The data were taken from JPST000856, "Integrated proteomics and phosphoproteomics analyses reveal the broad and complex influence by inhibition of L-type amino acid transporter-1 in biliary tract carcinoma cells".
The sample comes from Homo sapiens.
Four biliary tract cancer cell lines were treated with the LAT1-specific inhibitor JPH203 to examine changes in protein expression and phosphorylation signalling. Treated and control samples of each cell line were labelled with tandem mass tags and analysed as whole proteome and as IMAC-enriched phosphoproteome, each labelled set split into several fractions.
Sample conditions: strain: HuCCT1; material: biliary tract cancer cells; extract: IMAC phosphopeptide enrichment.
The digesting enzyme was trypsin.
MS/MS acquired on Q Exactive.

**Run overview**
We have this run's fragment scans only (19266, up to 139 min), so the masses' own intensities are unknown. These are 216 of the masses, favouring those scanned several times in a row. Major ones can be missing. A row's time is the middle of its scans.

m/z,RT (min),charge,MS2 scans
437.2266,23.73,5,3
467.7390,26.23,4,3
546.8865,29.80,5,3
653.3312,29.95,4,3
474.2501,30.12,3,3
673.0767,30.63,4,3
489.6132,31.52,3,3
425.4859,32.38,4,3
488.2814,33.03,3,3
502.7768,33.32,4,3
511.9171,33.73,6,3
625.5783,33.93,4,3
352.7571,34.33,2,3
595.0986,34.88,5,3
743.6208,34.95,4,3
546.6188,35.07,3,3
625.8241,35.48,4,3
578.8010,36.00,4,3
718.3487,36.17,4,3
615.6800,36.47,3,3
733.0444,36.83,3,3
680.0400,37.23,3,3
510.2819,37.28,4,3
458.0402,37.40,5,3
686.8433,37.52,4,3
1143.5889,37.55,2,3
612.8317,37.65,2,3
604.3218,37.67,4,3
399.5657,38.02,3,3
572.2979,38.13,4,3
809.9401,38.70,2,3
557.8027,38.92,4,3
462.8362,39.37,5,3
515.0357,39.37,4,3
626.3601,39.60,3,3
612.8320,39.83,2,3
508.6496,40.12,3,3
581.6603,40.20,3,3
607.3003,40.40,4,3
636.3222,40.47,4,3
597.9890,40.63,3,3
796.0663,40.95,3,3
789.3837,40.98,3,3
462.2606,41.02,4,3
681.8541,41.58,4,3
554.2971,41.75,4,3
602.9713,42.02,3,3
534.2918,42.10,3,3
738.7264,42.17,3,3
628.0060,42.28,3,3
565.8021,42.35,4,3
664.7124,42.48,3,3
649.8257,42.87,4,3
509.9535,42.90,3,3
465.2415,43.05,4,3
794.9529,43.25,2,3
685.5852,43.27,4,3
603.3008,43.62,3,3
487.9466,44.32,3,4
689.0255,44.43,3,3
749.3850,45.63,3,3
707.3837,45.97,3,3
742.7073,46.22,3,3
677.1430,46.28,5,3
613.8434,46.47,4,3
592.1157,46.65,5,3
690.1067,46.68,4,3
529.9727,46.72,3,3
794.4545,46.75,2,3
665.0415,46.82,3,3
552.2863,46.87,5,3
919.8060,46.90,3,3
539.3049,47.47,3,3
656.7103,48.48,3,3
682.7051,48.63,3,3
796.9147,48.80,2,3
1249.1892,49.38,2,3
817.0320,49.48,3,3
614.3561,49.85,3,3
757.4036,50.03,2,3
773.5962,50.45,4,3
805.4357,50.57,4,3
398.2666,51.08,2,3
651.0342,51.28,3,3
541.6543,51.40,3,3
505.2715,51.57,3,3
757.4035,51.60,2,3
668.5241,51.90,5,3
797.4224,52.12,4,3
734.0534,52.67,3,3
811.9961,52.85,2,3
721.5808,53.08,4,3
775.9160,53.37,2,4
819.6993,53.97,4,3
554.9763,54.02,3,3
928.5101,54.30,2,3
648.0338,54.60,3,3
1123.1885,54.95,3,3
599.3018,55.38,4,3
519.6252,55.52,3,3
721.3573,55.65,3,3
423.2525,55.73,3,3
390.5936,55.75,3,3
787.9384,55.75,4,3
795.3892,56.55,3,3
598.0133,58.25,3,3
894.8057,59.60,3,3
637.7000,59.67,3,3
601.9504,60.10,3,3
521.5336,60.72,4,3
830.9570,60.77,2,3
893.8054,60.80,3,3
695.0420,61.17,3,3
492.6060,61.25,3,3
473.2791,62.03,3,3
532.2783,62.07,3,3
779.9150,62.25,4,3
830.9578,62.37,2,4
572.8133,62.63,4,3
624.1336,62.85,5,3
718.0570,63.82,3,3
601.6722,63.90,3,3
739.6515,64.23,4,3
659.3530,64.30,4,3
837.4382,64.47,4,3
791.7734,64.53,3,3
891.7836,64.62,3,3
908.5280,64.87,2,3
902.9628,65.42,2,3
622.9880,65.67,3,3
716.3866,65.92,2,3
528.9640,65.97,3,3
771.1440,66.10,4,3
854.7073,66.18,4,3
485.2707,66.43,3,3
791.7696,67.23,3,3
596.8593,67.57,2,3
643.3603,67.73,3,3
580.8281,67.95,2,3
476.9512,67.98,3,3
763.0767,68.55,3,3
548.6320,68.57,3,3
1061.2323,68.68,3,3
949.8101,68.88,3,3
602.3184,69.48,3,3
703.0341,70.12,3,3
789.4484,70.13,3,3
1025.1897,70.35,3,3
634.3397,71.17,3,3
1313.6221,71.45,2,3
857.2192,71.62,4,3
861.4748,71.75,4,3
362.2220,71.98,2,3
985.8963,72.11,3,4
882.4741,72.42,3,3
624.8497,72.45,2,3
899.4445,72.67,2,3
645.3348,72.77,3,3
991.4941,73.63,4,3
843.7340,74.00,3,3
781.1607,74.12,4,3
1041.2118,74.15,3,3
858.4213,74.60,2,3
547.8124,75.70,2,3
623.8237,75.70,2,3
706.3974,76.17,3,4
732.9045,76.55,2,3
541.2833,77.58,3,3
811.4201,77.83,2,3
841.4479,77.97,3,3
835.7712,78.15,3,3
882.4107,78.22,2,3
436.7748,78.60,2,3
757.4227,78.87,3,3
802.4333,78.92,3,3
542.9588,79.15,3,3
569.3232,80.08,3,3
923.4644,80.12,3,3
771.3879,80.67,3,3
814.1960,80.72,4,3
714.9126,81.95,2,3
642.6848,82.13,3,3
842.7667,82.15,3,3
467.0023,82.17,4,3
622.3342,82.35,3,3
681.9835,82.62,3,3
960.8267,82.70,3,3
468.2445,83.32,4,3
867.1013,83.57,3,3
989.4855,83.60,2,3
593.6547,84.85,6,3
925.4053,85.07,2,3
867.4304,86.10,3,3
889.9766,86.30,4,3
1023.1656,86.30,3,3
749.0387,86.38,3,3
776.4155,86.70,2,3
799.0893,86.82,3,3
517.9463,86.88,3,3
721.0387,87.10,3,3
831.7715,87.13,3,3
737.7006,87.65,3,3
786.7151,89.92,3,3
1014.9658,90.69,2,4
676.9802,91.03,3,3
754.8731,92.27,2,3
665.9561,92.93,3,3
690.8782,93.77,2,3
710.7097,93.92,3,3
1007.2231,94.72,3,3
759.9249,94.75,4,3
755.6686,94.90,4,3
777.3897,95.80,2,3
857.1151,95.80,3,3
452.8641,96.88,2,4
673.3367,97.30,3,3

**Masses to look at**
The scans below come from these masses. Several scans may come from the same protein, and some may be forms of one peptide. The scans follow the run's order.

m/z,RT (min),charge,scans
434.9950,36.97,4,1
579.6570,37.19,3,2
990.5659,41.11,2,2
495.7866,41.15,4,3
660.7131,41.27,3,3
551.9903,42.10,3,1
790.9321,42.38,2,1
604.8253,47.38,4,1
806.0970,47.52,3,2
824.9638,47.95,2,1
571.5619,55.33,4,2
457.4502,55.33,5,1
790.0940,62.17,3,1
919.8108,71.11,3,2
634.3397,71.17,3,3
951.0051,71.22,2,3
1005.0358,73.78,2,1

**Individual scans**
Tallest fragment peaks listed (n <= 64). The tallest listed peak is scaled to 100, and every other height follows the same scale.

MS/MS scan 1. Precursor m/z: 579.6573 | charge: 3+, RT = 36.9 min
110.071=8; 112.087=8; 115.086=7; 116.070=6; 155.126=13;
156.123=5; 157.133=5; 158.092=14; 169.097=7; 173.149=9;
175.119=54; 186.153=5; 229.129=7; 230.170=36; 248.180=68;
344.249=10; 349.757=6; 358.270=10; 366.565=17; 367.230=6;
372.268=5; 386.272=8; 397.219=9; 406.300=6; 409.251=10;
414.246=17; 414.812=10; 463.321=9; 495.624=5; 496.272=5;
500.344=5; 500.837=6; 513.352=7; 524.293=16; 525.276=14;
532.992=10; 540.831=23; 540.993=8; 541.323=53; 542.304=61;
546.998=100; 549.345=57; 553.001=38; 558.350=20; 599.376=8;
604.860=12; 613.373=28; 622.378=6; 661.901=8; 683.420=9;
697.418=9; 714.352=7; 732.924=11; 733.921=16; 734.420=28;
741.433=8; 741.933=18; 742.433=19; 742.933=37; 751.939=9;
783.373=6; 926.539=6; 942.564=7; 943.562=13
Peak identities:
112.087	R-NH3 immonium
158.092	y1-NH3
169.097	internal PA
175.119	y1
229.129	y2-NH3
230.170	whole tag
372.268	b2^2+
386.272	b1
397.219	y4-NH3
414.246	y4
463.321	b4-H3PO4^2+
525.276	y5-NH3
542.304	y5
546.998	parent-H3PO4^3+
549.345	b6-H3PO4^2+
613.373	b7-H3PO4^2+
661.901	b8-H3PO4^2+
697.418	b9-H3PO4^2+
714.352	y7
783.373	y8-H3PO4
Peptide matches: {"[TMT6plex]-RK[TMT6plex]LS[Phospho]GDQPAAR": "secure, 99%"}

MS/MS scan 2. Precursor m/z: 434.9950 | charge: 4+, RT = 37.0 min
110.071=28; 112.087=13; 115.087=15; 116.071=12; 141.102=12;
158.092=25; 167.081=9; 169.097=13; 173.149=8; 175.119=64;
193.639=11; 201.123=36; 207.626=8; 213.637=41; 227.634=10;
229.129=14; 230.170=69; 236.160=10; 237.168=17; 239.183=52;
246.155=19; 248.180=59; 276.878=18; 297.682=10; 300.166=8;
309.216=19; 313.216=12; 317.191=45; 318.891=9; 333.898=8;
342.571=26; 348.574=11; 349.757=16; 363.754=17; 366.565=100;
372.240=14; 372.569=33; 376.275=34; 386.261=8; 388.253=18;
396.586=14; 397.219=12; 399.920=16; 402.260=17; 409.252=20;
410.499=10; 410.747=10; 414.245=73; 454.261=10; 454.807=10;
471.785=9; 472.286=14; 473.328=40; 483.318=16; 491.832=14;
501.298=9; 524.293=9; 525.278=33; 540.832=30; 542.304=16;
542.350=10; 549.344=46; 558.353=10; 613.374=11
Same neutral mass as scan 1, at another charge and at about the same time. The peaks in common include that scan's y1, y4 and y5.
Peak identities:
112.087	R-NH3 immonium
158.092	y1-NH3
175.119	y1
193.639	b1^2+
207.626	y4^2+
229.129	y2-NH3
230.170	whole tag
246.155	y2
300.166	y3-NH3
317.191	y3
363.754	b2-NH3^2+
397.219	y4-NH3
410.499	parent-H3PO4^4+
410.747	parent-H3PO4^4+ M+1
414.245	y4
491.832	b5-H3PO4^2+
525.278	y5-NH3
542.304	y5
549.344	b6-H3PO4^2+
613.374	b7-H3PO4^2+
Peptide matches: {"[TMT6plex]-RK[TMT6plex]LS[Phospho]GDQPAAR": "secure, 99%"}

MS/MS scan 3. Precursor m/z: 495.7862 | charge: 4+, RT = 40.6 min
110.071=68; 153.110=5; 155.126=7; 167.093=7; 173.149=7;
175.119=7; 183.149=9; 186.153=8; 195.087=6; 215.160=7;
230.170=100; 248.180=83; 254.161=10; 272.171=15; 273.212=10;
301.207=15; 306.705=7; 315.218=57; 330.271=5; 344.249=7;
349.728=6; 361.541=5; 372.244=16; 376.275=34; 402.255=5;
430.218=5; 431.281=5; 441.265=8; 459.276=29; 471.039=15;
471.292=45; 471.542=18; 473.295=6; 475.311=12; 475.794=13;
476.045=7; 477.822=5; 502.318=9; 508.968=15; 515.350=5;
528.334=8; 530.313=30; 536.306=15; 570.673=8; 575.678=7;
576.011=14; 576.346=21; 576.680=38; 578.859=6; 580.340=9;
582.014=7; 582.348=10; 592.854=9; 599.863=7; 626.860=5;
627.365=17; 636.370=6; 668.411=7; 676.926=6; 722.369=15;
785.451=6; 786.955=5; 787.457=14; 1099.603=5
Peak identities:
230.170	whole tag
273.212	a1
301.207	b1
306.705	y3-NH3^2+
315.218	y3^2+
344.249	a2
349.728	y4-H3PO4^2+
372.244	b2
376.275	y1
431.281	a3
441.265	b3-H2O
459.276	b3
471.292	parent-H3PO4^4+
471.542	parent-H3PO4^4+ M+1
502.318	a4
515.350	y2-NH3
528.334	b7^2+
530.313	b4
592.854	b8^2+
627.365	b5
676.926	y8-H3PO4^2+
Peptide matches: {"[TMT6plex]-AASAPAK[TMT6plex]ES[Phospho]PRK[TMT6plex]": "secure, 99%"}

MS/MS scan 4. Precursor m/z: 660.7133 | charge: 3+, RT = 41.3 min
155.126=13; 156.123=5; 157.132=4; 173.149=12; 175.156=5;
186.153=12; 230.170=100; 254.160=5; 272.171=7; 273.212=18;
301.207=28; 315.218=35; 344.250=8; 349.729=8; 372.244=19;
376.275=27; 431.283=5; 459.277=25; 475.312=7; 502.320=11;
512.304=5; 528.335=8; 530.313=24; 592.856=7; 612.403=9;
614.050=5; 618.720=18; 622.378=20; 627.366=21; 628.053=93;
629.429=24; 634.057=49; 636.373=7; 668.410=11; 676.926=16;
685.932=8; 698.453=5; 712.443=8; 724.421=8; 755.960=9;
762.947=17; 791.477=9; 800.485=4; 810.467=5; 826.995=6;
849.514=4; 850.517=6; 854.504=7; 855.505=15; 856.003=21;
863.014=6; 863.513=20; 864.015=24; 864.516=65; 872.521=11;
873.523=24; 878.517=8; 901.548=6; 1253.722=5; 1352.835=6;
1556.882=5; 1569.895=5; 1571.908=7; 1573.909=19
The same neutral mass as scan 3, in a different charge state. Shared peaks include scan 3's b2, b3, b4, b5, b7^2+, b8^2+, y1 and y3^2+.
Peak identities:
230.170	whole tag
254.160	internal PR
273.212	a1
301.207	b1
315.218	y3^2+
344.250	a2
349.729	y4-H3PO4^2+
372.244	b2
376.275	y1
431.283	a3
459.277	b3
502.320	a4
512.304	b4-H2O
528.335	b7^2+
530.313	b4
592.856	b8^2+
612.403	y3-NH3
627.366	b5
628.053	parent-H3PO4^3+
629.429	y3
676.926	y8-H3PO4^2+
698.453	y4-H3PO4
712.443	y9-H3PO4^2+
755.960	y10-H3PO4^2+
791.477	y11-H3PO4^2+
1253.722	b9-H3PO4
1352.835	y8-H3PO4
Peptide matches: {"[TMT6plex]-AASAPAK[TMT6plex]ES[Phospho]PRK[TMT6plex]": "secure, 99%"}

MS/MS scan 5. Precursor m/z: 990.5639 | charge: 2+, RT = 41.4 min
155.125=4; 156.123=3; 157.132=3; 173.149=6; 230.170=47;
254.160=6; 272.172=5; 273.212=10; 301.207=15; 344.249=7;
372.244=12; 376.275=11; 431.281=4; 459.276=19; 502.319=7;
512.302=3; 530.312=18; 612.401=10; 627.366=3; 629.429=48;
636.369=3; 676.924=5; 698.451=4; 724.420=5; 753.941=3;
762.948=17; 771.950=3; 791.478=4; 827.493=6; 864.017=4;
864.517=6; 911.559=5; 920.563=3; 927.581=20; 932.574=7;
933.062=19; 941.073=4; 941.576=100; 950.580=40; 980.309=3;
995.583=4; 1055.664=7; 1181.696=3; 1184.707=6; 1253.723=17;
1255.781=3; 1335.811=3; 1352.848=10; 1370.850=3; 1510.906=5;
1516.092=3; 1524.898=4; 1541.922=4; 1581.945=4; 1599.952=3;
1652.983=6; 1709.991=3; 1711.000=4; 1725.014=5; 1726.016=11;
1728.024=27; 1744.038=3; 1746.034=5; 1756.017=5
Same neutral mass as scan 3, in a different charge state. Shared peaks include scan 3's b1, b2, b3, b4, b5 and y1.
Peak identities:
230.170	whole tag
254.160	internal PR
273.212	a1
301.207	b1
344.249	a2
372.244	b2
376.275	y1
431.281	a3
459.276	b3
502.319	a4
512.302	b4-H2O
530.312	b4
612.401	y3-NH3
627.366	b5
629.429	y3
676.924	y8-H3PO4^2+
698.451	y4-H3PO4
753.941	b11-H3PO4^2+
791.478	y11-H3PO4^2+
827.493	y5-H3PO4
941.576	parent-H3PO4^2+
1055.664	b7
1184.707	b8
1253.723	b9-H3PO4
1255.781	y7-H3PO4
1352.848	y8-H3PO4
1510.906	y10-H3PO4
1581.945	y11-H3PO4
Peptide matches: {"[TMT6plex]-AASAPAK[TMT6plex]ES[Phospho]PRK[TMT6plex]": "secure, 99%"}

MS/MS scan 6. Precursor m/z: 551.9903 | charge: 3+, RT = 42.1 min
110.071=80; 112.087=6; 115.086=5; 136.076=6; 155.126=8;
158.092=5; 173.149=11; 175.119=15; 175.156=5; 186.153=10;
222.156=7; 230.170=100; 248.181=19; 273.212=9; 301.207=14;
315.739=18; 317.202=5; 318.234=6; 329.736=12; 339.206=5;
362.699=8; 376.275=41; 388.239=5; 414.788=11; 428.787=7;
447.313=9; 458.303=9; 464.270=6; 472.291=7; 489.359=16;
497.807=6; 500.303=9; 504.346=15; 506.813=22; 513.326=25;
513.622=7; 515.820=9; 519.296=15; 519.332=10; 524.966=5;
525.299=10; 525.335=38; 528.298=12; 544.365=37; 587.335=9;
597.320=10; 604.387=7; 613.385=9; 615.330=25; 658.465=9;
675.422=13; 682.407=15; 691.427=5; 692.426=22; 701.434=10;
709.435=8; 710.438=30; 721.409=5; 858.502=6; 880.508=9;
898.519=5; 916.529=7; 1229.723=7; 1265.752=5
Peak identities:
230.170	whole tag
273.212	a1
301.207	b1
329.736	b2^2+
376.275	y1
428.787	b4^2+
447.313	y2
506.813	b6-H3PO4^2+
519.332	parent-H3PO4^3+
544.365	y3
613.385	y4-H3PO4
658.465	b2
898.519	y7-H3PO4
Peptide matches: {"[TMT6plex]-AK[TMT6plex]PTSS[Phospho]PAK[TMT6plex]": "probable, 85%", "[TMT6plex]-AK[TMT6plex]PTS[Phospho]SPAK[TMT6plex]": "outside chance, 10%"}

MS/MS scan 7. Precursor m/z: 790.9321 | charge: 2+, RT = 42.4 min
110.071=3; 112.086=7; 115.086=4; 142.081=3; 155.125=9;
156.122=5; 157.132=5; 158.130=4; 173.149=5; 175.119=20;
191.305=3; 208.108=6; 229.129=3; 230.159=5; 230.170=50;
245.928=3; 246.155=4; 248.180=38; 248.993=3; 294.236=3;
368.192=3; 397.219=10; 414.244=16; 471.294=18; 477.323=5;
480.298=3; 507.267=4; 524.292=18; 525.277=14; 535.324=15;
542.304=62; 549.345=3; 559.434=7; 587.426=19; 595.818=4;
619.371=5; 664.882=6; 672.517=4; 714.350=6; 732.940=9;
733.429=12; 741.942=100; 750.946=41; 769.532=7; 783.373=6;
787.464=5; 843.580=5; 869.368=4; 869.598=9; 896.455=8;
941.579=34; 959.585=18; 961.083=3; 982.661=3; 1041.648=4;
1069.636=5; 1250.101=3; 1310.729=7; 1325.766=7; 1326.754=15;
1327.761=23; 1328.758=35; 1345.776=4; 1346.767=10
Relative to scan 1, the neutral mass is about 156.10 Da lighter. Shared peaks include scan 1's y1, y4, y5 and y7.
Peak identities:
112.086	R-NH3 immonium
175.119	y1
229.129	y2-NH3
230.170	whole tag
246.155	y2
368.192	internal QPAA
397.219	y4-NH3
414.244	y4
471.294	b5-H3PO4^2+
525.277	y5-NH3
535.324	b6-H3PO4^2+
542.304	y5
559.434	a1
587.426	b1
619.371	b8-H3PO4^2+
672.517	a2
714.350	y7
741.942	parent-H3PO4^2+
769.532	b3-H3PO4
783.373	y8-H3PO4
896.455	y9-H3PO4
941.579	b5-H3PO4
1069.636	b6-H3PO4
Peptide matches: {"[TMT6plex]-K[TMT6plex]LS[Phospho]GDQPAAR": "secure, 99%"}

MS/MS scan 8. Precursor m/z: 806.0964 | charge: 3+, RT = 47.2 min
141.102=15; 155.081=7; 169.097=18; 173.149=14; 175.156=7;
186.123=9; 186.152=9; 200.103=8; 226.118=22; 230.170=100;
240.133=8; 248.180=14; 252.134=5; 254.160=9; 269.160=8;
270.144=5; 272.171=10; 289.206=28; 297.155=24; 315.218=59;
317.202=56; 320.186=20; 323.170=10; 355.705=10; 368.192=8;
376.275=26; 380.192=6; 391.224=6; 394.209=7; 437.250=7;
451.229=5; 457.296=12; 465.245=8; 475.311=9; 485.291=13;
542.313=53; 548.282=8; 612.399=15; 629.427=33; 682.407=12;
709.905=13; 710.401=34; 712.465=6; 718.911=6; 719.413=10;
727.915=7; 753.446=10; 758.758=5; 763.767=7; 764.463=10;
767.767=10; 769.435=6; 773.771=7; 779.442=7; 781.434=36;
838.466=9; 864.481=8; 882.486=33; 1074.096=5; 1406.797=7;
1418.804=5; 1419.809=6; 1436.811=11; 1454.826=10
Peak identities:
141.102	internal PA-CO
155.081	internal GP
169.097	internal PA
200.103	internal AQ
226.118	internal PAG
230.170	whole tag
240.133	internal PAA
252.134	internal ATP-H2O
254.160	internal PR
270.144	internal ATP
289.206	a1
297.155	internal PAQ
315.218	y3^2+
317.202	b1
323.170	internal PAGP
368.192	internal PAQA
376.275	y1
394.209	internal PAGPA
457.296	a3
465.245	internal PAGPAA
485.291	b3
542.313	b4
612.399	y3-NH3
629.427	y3
682.407	a6
710.401	b6
712.465	y4-H3PO4
718.911	y12-H3PO4^2+
753.446	a7
769.435	y13-H3PO4^2+
781.434	b7
864.481	b8-H2O
882.486	b8
1436.811	y12-H3PO4
Peptide matches: {"[TMT6plex]-SPAGPAATPAQAQAAST[Phospho]PRK[TMT6plex]": "probable, 90%"}

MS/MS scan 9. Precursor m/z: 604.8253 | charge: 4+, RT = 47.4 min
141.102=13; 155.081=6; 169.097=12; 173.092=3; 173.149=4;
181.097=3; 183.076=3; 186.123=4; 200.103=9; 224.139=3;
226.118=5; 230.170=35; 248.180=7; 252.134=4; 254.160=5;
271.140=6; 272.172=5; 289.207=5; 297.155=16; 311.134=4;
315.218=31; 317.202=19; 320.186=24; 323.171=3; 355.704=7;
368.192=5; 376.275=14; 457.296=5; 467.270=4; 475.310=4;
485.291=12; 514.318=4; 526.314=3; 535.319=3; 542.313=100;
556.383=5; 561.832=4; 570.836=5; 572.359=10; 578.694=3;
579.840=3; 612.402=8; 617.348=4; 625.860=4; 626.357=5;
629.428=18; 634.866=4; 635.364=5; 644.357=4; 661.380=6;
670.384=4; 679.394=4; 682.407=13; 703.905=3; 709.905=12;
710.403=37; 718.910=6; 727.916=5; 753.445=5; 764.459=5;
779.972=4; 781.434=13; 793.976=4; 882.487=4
The same neutral mass as scan 8, at another charge and at about the same time. The peaks in common include scan 8's b3, b4, b6, b7, b8, y1, y3 and y3^2+.
Peak identities:
141.102	internal PA-CO
155.081	internal GP
169.097	internal PA
173.092	internal AT
200.103	internal AQ
226.118	internal PAG
230.170	whole tag
254.160	internal PR
271.140	internal AQA
289.207	a1
297.155	internal PAQ
315.218	y3^2+
317.202	b1
323.171	internal PAGP
368.192	internal PAQA
376.275	y1
457.296	a3
485.291	b3
514.318	a4
535.319	y8-H3PO4^2+
542.313	b4
570.836	y9-H3PO4^2+
612.402	y3-NH3
629.428	y3
634.866	y10-H3PO4^2+
635.364	y10-H3PO4^2+ M+1
670.384	y11-H3PO4^2+
682.407	a6
710.403	b6
718.910	y12-H3PO4^2+
753.445	a7
781.434	b7
882.487	b8
Peptide matches: {"[TMT6plex]-SPAGPAATPAQAQAAST[Phospho]PRK[TMT6plex]": "favoured, 80%", "[TMT6plex]-SPAGPAATPAQAQAAS[Phospho]TPRK[TMT6plex]": "outside chance, 15%"}

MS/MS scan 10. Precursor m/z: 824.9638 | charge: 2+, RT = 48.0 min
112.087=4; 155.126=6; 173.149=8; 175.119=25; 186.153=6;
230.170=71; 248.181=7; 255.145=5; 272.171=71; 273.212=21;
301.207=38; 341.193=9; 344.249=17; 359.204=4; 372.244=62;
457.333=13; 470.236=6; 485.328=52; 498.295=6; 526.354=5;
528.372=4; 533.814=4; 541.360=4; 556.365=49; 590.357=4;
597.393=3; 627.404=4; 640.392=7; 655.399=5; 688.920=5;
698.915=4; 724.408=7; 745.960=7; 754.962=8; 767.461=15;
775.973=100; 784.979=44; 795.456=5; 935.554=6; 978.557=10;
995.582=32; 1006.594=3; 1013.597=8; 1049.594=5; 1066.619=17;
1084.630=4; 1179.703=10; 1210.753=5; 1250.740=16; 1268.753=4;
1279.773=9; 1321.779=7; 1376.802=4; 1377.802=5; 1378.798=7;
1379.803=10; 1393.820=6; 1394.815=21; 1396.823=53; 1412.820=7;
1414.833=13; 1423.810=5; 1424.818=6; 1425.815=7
Peak identities:
112.087	R-NH3 immonium
175.119	y1
230.170	whole tag
255.145	y2-NH3
272.171	y2
273.212	a1
301.207	b1
341.193	y3-H3PO4
344.249	a2
372.244	b2
457.333	a3
470.236	y4-H3PO4
485.328	b3
498.295	y7-H3PO4^2+
526.354	internal PAK[TMT6plex]
528.372	a4
533.814	y8-H3PO4^2+
541.360	b7^2+
556.365	b4
590.357	y9-H3PO4^2+
597.393	internal APAK[TMT6plex]
640.392	b9-H3PO4^2+
655.399	internal PAK[TMT6plex]E
688.920	b10-H3PO4^2+
775.973	parent-H3PO4^2+
995.582	y7-H3PO4
1066.619	y8-H3PO4
1179.703	y9-H3PO4
1210.753	b8
1250.740	y10-H3PO4
1279.773	b9-H3PO4
Peptide matches: {"[TMT6plex]-AALAPAK[TMT6plex]ES[Phospho]PR": "secure, 99%"}

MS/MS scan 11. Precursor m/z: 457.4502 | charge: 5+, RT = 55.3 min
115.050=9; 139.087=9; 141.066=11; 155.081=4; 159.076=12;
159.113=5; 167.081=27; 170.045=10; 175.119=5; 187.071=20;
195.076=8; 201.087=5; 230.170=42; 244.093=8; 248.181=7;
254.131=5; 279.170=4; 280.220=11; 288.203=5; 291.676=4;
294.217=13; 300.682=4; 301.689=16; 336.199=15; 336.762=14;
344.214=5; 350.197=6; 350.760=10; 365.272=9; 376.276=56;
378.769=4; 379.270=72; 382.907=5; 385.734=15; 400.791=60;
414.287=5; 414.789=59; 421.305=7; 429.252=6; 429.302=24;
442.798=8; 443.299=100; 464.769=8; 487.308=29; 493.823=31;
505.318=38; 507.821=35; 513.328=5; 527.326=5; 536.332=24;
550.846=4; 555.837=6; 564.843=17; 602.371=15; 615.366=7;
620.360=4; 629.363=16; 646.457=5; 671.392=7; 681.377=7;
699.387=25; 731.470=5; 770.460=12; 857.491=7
Peak identities:
115.050	internal GG
141.066	internal AS-H2O
159.076	internal AS
187.071	internal GE
201.087	internal EA
230.170	whole tag
244.093	internal GEG
294.217	b1^2+
301.689	y3^2+
336.199	y4-H3PO4^2+
350.760	b2^2+
376.276	y1
379.270	b3^2+
385.734	y5-H3PO4^2+
414.789	b4^2+
429.252	y6-H3PO4^2+
443.299	b5^2+
464.769	y7-H3PO4^2+
487.308	y2-H2O
505.318	y2
507.821	b6^2+
527.326	b7-H2O^2+
536.332	b7^2+
555.837	b8-H2O^2+
564.843	b8^2+
602.371	y3
620.360	b9-H2O^2+
629.363	b9^2+
671.392	y4-H3PO4
699.387	b11-H2O^2+
770.460	y5-H3PO4
857.491	y6-H3PO4
Peptide matches: {"[TMT6plex]-K[TMT6plex]LGAGEGGEASVS[Phospho]PEK[TMT6plex]": "secure, 99%"}

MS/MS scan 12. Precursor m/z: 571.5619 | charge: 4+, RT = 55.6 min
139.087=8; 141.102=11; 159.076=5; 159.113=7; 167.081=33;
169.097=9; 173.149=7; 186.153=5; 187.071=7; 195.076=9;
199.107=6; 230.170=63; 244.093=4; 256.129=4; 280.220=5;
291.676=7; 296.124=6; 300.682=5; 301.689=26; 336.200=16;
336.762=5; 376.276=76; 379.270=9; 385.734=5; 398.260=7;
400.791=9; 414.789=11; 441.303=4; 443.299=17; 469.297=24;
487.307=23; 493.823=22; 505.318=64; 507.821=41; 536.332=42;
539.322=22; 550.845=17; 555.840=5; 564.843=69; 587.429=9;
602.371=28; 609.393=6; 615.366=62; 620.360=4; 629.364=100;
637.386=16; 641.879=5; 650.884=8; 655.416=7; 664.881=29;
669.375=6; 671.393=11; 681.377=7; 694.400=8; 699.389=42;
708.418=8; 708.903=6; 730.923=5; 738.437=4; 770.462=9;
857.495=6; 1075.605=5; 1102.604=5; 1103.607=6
Same neutral mass as scan 11, in a different charge state and at about the same time. Shared peaks include scan 11's b6^2+, b7^2+, b8^2+, b9^2+, y1, y2, y3 and y3^2+.
Peak identities:
159.076	internal AS
187.071	internal GE
230.170	whole tag
244.093	internal GEG
301.689	y3^2+
336.200	y4-H3PO4^2+
376.276	y1
379.270	b3^2+
385.734	y5-H3PO4^2+
414.789	b4^2+
443.299	b5^2+
487.307	y2-H2O
505.318	y2
507.821	b6^2+
536.332	b7^2+
555.840	b8-H2O^2+
564.843	b8^2+
587.429	b1
602.371	y3
620.360	b9-H2O^2+
629.364	b9^2+
664.881	b10^2+
671.393	y4-H3PO4
699.389	b11-H2O^2+
770.462	y5-H3PO4
857.495	y6-H3PO4
Peptide matches: {"[TMT6plex]-K[TMT6plex]LGAGEGGEASVS[Phospho]PEK[TMT6plex]": "secure, 99%"}

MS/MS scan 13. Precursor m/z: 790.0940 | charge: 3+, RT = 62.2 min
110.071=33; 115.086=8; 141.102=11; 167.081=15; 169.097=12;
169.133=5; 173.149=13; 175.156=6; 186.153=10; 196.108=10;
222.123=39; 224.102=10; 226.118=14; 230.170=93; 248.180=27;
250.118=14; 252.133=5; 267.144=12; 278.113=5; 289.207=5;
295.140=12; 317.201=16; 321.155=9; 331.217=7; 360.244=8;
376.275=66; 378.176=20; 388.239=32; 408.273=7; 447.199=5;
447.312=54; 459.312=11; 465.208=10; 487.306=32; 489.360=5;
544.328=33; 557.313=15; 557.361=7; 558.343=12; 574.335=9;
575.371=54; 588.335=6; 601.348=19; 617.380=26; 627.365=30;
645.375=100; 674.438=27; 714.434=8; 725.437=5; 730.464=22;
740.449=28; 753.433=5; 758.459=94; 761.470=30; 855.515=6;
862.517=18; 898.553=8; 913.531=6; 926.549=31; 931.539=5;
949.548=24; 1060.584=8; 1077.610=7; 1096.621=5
Peak identities:
141.102	internal PA-CO
169.097	internal PA
226.118	internal PQ
230.170	whole tag
289.207	a1
317.201	b1
360.244	a2
376.275	y1
388.239	b2
447.312	y2
459.312	a3
487.306	b3
544.328	b4
557.361	y3-H2O
558.343	y3-NH3
575.371	y3
617.380	a5
627.365	b5-H2O
645.375	b5
674.438	y4
730.464	a6
740.449	b6-H2O
758.459	b6
761.470	y5
855.515	b7
862.517	y6
898.553	a8
926.549	b8
931.539	y7-H2O
949.548	y7
1060.584	y8-NH3
1077.610	y8
1096.621	b10-H3PO4
Peptide matches: {"[TMT6plex]-SAVGTLPATS[Phospho]PQSTSVQAK[TMT6plex]": "favoured, 80%", "[TMT6plex]-SAVGTLPAT[Phospho]SPQSTSVQAK[TMT6plex]": "outside chance, 20%"}

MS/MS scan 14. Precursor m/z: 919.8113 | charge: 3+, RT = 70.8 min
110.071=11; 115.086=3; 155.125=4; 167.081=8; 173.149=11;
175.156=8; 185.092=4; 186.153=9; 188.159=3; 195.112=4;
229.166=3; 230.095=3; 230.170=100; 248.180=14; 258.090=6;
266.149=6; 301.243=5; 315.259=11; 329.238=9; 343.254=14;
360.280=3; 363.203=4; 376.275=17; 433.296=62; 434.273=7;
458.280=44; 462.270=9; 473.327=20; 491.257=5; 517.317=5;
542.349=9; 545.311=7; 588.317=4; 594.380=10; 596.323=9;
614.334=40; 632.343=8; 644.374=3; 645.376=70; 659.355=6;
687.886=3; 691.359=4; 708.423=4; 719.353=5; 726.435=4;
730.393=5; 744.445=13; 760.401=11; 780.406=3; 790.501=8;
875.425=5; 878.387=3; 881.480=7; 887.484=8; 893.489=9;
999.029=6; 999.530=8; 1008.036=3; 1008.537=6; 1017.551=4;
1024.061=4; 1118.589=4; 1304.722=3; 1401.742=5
Peak identities:
167.081	internal PS-H2O
185.092	internal PS
230.170	whole tag
266.149	y3-NH3^2+
315.259	a1
343.254	b1
376.275	y1
433.296	y2
458.280	b2
517.317	a3
545.311	b3
588.317	internal K[TMT6plex]DD
614.334	b4-H3PO4
645.376	y4
659.355	internal AK[TMT6plex]DD
687.886	y9^2+
760.401	y5
875.425	y6
878.387	b6-H2O
1008.036	b16-H3PO4^2+
1008.537	b16-H3PO4^2+ M+1
Peptide matches: {"[TMT6plex]-LDSS[Phospho]PSVSSTLAAK[TMT6plex]DDPDGK[TMT6plex]": "uncertain, 45%", "[TMT6plex]-LDSSPS[Phospho]VSSTLAAK[TMT6plex]DDPDGK[TMT6plex]": "outside chance, 35%", "[TMT6plex]-LDSSPSVS[Phospho]STLAAK[TMT6plex]DDPDGK[TMT6plex]": "outside chance, 5%", "[TMT6plex]-LDSSPSVSS[Phospho]TLAAK[TMT6plex]DDPDGK[TMT6plex]": "outside chance, 5%"}

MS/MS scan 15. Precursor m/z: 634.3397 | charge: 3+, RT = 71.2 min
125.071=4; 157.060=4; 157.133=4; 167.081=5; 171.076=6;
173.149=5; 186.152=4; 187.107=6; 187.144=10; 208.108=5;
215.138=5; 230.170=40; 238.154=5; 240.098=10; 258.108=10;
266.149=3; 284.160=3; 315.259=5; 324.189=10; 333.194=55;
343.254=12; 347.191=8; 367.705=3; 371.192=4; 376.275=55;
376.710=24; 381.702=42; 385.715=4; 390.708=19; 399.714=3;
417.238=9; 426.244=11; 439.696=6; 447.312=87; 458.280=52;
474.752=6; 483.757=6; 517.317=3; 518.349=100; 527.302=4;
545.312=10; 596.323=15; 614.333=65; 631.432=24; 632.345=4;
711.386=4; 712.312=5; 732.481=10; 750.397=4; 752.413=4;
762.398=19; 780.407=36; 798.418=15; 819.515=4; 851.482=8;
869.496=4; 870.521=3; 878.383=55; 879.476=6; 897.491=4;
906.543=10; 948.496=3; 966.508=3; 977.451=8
Peak identities:
187.107	internal SV
187.144	internal TL-CO
215.138	internal TL
230.170	whole tag
266.149	internal PSV-H2O
284.160	internal PSV
315.259	a1
343.254	b1
371.192	internal PSVS
376.275	y1
447.312	y2
458.280	b2
517.317	a3
518.349	y3
527.302	b3-H2O
545.312	b3
614.333	b4-H3PO4
631.432	y4
711.386	b5-H3PO4
712.312	b4
732.481	y5
798.418	b6-H3PO4
819.515	y6
878.383	b6-H2O
897.491	b7-H3PO4
906.543	y7
977.451	b7-H2O
Peptide matches: {"[TMT6plex]-LDSS[Phospho]PSVSSTLAAK[TMT6plex]": "secure, 98%"}

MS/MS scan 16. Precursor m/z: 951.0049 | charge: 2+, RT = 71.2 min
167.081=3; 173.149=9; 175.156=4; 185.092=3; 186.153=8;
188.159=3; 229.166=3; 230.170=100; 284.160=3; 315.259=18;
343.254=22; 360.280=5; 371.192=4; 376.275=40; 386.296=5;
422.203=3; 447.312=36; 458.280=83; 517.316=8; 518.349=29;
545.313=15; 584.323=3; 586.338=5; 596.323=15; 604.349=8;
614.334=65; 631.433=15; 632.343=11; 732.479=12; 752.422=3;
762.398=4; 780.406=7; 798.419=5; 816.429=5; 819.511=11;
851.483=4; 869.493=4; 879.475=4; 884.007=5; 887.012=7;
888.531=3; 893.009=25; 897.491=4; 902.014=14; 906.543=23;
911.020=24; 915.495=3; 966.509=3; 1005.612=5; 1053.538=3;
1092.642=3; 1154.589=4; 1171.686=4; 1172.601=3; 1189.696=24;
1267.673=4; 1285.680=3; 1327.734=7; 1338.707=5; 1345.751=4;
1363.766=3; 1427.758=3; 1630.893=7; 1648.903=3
The same neutral mass as scan 15, in a different charge state and at about the same time. The peaks in common include that scan's b3, y1, y2, y3, y4, y5, y6 and y7.
Peak identities:
167.081	internal PS-H2O
185.092	internal PS
230.170	whole tag
284.160	internal PSV
315.259	a1
343.254	b1
371.192	internal PSVS
376.275	y1
447.312	y2
458.280	b2
517.316	a3
518.349	y3
545.313	b3
614.334	b4-H3PO4
631.433	y4
732.479	y5
798.419	b6-H3PO4
819.511	y6
888.531	y7-H2O
897.491	b7-H3PO4
902.014	parent-H3PO4^2+
906.543	y7
1005.612	y8
1092.642	y9
1171.686	y10-H2O
1172.601	b10-H3PO4
1189.696	y10
1285.680	b11-H3PO4
1345.751	y12-H3PO4
1427.758	b13-H3PO4
Peptide matches: {"[TMT6plex]-LDSS[Phospho]PSVSSTLAAK[TMT6plex]": "probable, 95%"}

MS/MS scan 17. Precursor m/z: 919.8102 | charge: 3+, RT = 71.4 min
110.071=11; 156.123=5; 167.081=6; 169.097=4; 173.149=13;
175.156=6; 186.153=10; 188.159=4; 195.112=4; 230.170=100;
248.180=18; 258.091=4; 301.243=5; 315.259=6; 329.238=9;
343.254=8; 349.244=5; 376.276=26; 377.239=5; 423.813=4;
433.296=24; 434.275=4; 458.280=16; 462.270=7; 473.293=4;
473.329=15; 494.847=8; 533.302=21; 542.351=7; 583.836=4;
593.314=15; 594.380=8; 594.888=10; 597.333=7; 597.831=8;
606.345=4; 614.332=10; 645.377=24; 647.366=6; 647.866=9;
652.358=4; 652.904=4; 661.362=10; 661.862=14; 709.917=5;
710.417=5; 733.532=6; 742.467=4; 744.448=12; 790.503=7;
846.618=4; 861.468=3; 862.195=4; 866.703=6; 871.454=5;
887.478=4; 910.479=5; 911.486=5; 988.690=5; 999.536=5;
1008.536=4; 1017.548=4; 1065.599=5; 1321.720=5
Compared with scan 15, this peptide measures about 856.41 Da heavier. Recurring here: scan 15's b1, b2 and y1.
Peak identities:
230.170	whole tag
315.259	a1
343.254	b1
376.276	y1
433.296	y2
458.280	b2
614.332	b4-H3PO4
645.377	y4
Peptide matches: {"[TMT6plex]-LDSS[Phospho]PSVSSTLAAK[TMT6plex]DDPDGK[TMT6plex]": "uncertain, 60%", "[TMT6plex]-LDS[Phospho]SPSVSSTLAAK[TMT6plex]DDPDGK[TMT6plex]": "outside chance, 10%", "[TMT6plex]-LDSSPS[Phospho]VSSTLAAK[TMT6plex]DDPDGK[TMT6plex]": "outside chance, 5%"}

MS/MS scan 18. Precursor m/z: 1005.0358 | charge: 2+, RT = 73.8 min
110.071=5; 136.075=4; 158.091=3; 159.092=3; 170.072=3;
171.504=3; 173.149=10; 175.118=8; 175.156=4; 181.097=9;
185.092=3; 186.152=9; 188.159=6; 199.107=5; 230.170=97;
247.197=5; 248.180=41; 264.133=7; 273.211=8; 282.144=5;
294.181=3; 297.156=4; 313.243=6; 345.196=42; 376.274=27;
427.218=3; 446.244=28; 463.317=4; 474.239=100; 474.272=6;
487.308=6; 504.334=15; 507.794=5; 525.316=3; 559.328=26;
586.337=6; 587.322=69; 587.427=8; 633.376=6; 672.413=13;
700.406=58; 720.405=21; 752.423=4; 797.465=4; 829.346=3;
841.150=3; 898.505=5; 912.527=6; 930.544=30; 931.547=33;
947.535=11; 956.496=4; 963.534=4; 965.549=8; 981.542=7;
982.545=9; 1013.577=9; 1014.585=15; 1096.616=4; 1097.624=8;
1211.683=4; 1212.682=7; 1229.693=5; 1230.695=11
Peak identities:
181.097	internal PT-H2O
199.107	internal PT
230.170	whole tag
345.196	b1
376.274	y1
427.218	internal PISE
446.244	a2
474.239	b2
487.308	y2-NH3
504.334	y2
559.328	a3
587.322	b3
633.376	y3
672.413	a4
700.406	b4
720.405	y4
797.465	b5
898.505	b6
912.527	y6-H2O
930.544	y6
931.547	y6 M+1
981.542	b7-H3PO4
1013.577	y7-H3PO4
1211.683	y9-H3PO4
Peptide matches: {"[TMT6plex]-DEILPTT[Phospho]PISEQK[TMT6plex]": "secure, 99%"}

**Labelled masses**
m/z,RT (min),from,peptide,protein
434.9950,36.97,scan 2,[TMT6plex]-RK[TMT6plex]LS[Phospho]GDQPAAR,TCOF1
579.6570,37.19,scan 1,[TMT6plex]-RK[TMT6plex]LS[Phospho]GDQPAAR,TCOF1
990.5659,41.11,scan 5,[TMT6plex]-AASAPAK[TMT6plex]ES[Phospho]PRK[TMT6plex],TCOF1
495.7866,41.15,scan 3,[TMT6plex]-AASAPAK[TMT6plex]ES[Phospho]PRK[TMT6plex],TCOF1
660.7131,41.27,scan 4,[TMT6plex]-AASAPAK[TMT6plex]ES[Phospho]PRK[TMT6plex],TCOF1
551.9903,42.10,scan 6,[TMT6plex]-AK[TMT6plex]PTSS[Phospho]PAK[TMT6plex] (site uncertain),TCOF1
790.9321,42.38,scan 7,[TMT6plex]-K[TMT6plex]LS[Phospho]GDQPAAR,TCOF1
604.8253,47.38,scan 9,[TMT6plex]-SPAGPAATPAQAQAAST[Phospho]PRK[TMT6plex] (site uncertain),TCOF1
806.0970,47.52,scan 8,[TMT6plex]-SPAGPAATPAQAQAAST[Phospho]PRK[TMT6plex],TCOF1
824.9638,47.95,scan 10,[TMT6plex]-AALAPAK[TMT6plex]ES[Phospho]PR,TCOF1
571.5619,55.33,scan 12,[TMT6plex]-K[TMT6plex]LGAGEGGEASVS[Phospho]PEK[TMT6plex],TCOF1
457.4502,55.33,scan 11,[TMT6plex]-K[TMT6plex]LGAGEGGEASVS[Phospho]PEK[TMT6plex],TCOF1
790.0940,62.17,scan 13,[TMT6plex]-SAVGTLPATS[Phospho]PQSTSVQAK[TMT6plex] (site uncertain),TCOF1
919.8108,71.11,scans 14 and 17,[TMT6plex]-LDSS[Phospho]PSVSSTLAAK[TMT6plex]DDPDGK[TMT6plex] (uncertain),"TCOF1, if the peptide is right"
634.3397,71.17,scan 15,[TMT6plex]-LDSS[Phospho]PSVSSTLAAK[TMT6plex],TCOF1
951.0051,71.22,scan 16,[TMT6plex]-LDSS[Phospho]PSVSSTLAAK[TMT6plex],TCOF1
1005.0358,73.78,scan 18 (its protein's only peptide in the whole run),[TMT6plex]-DEILPTT[Phospho]PISEQK[TMT6plex],RPS3 (rests on one peptide)

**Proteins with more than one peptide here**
- Scans 1, 2, 3, 4, 5, 6, 7, 8, 9, 10, 11, 12, 13, 14, 15 and 16: 10 peptides of Treacle protein (TCOF1, Q13428). These scans cover residues 373-384, 578-586, 898-908, 967-986, 1102-1120, 1225-1244, 1347-1357 and 1366-1381 of its 1488 residues. Scan 17 may belong here too.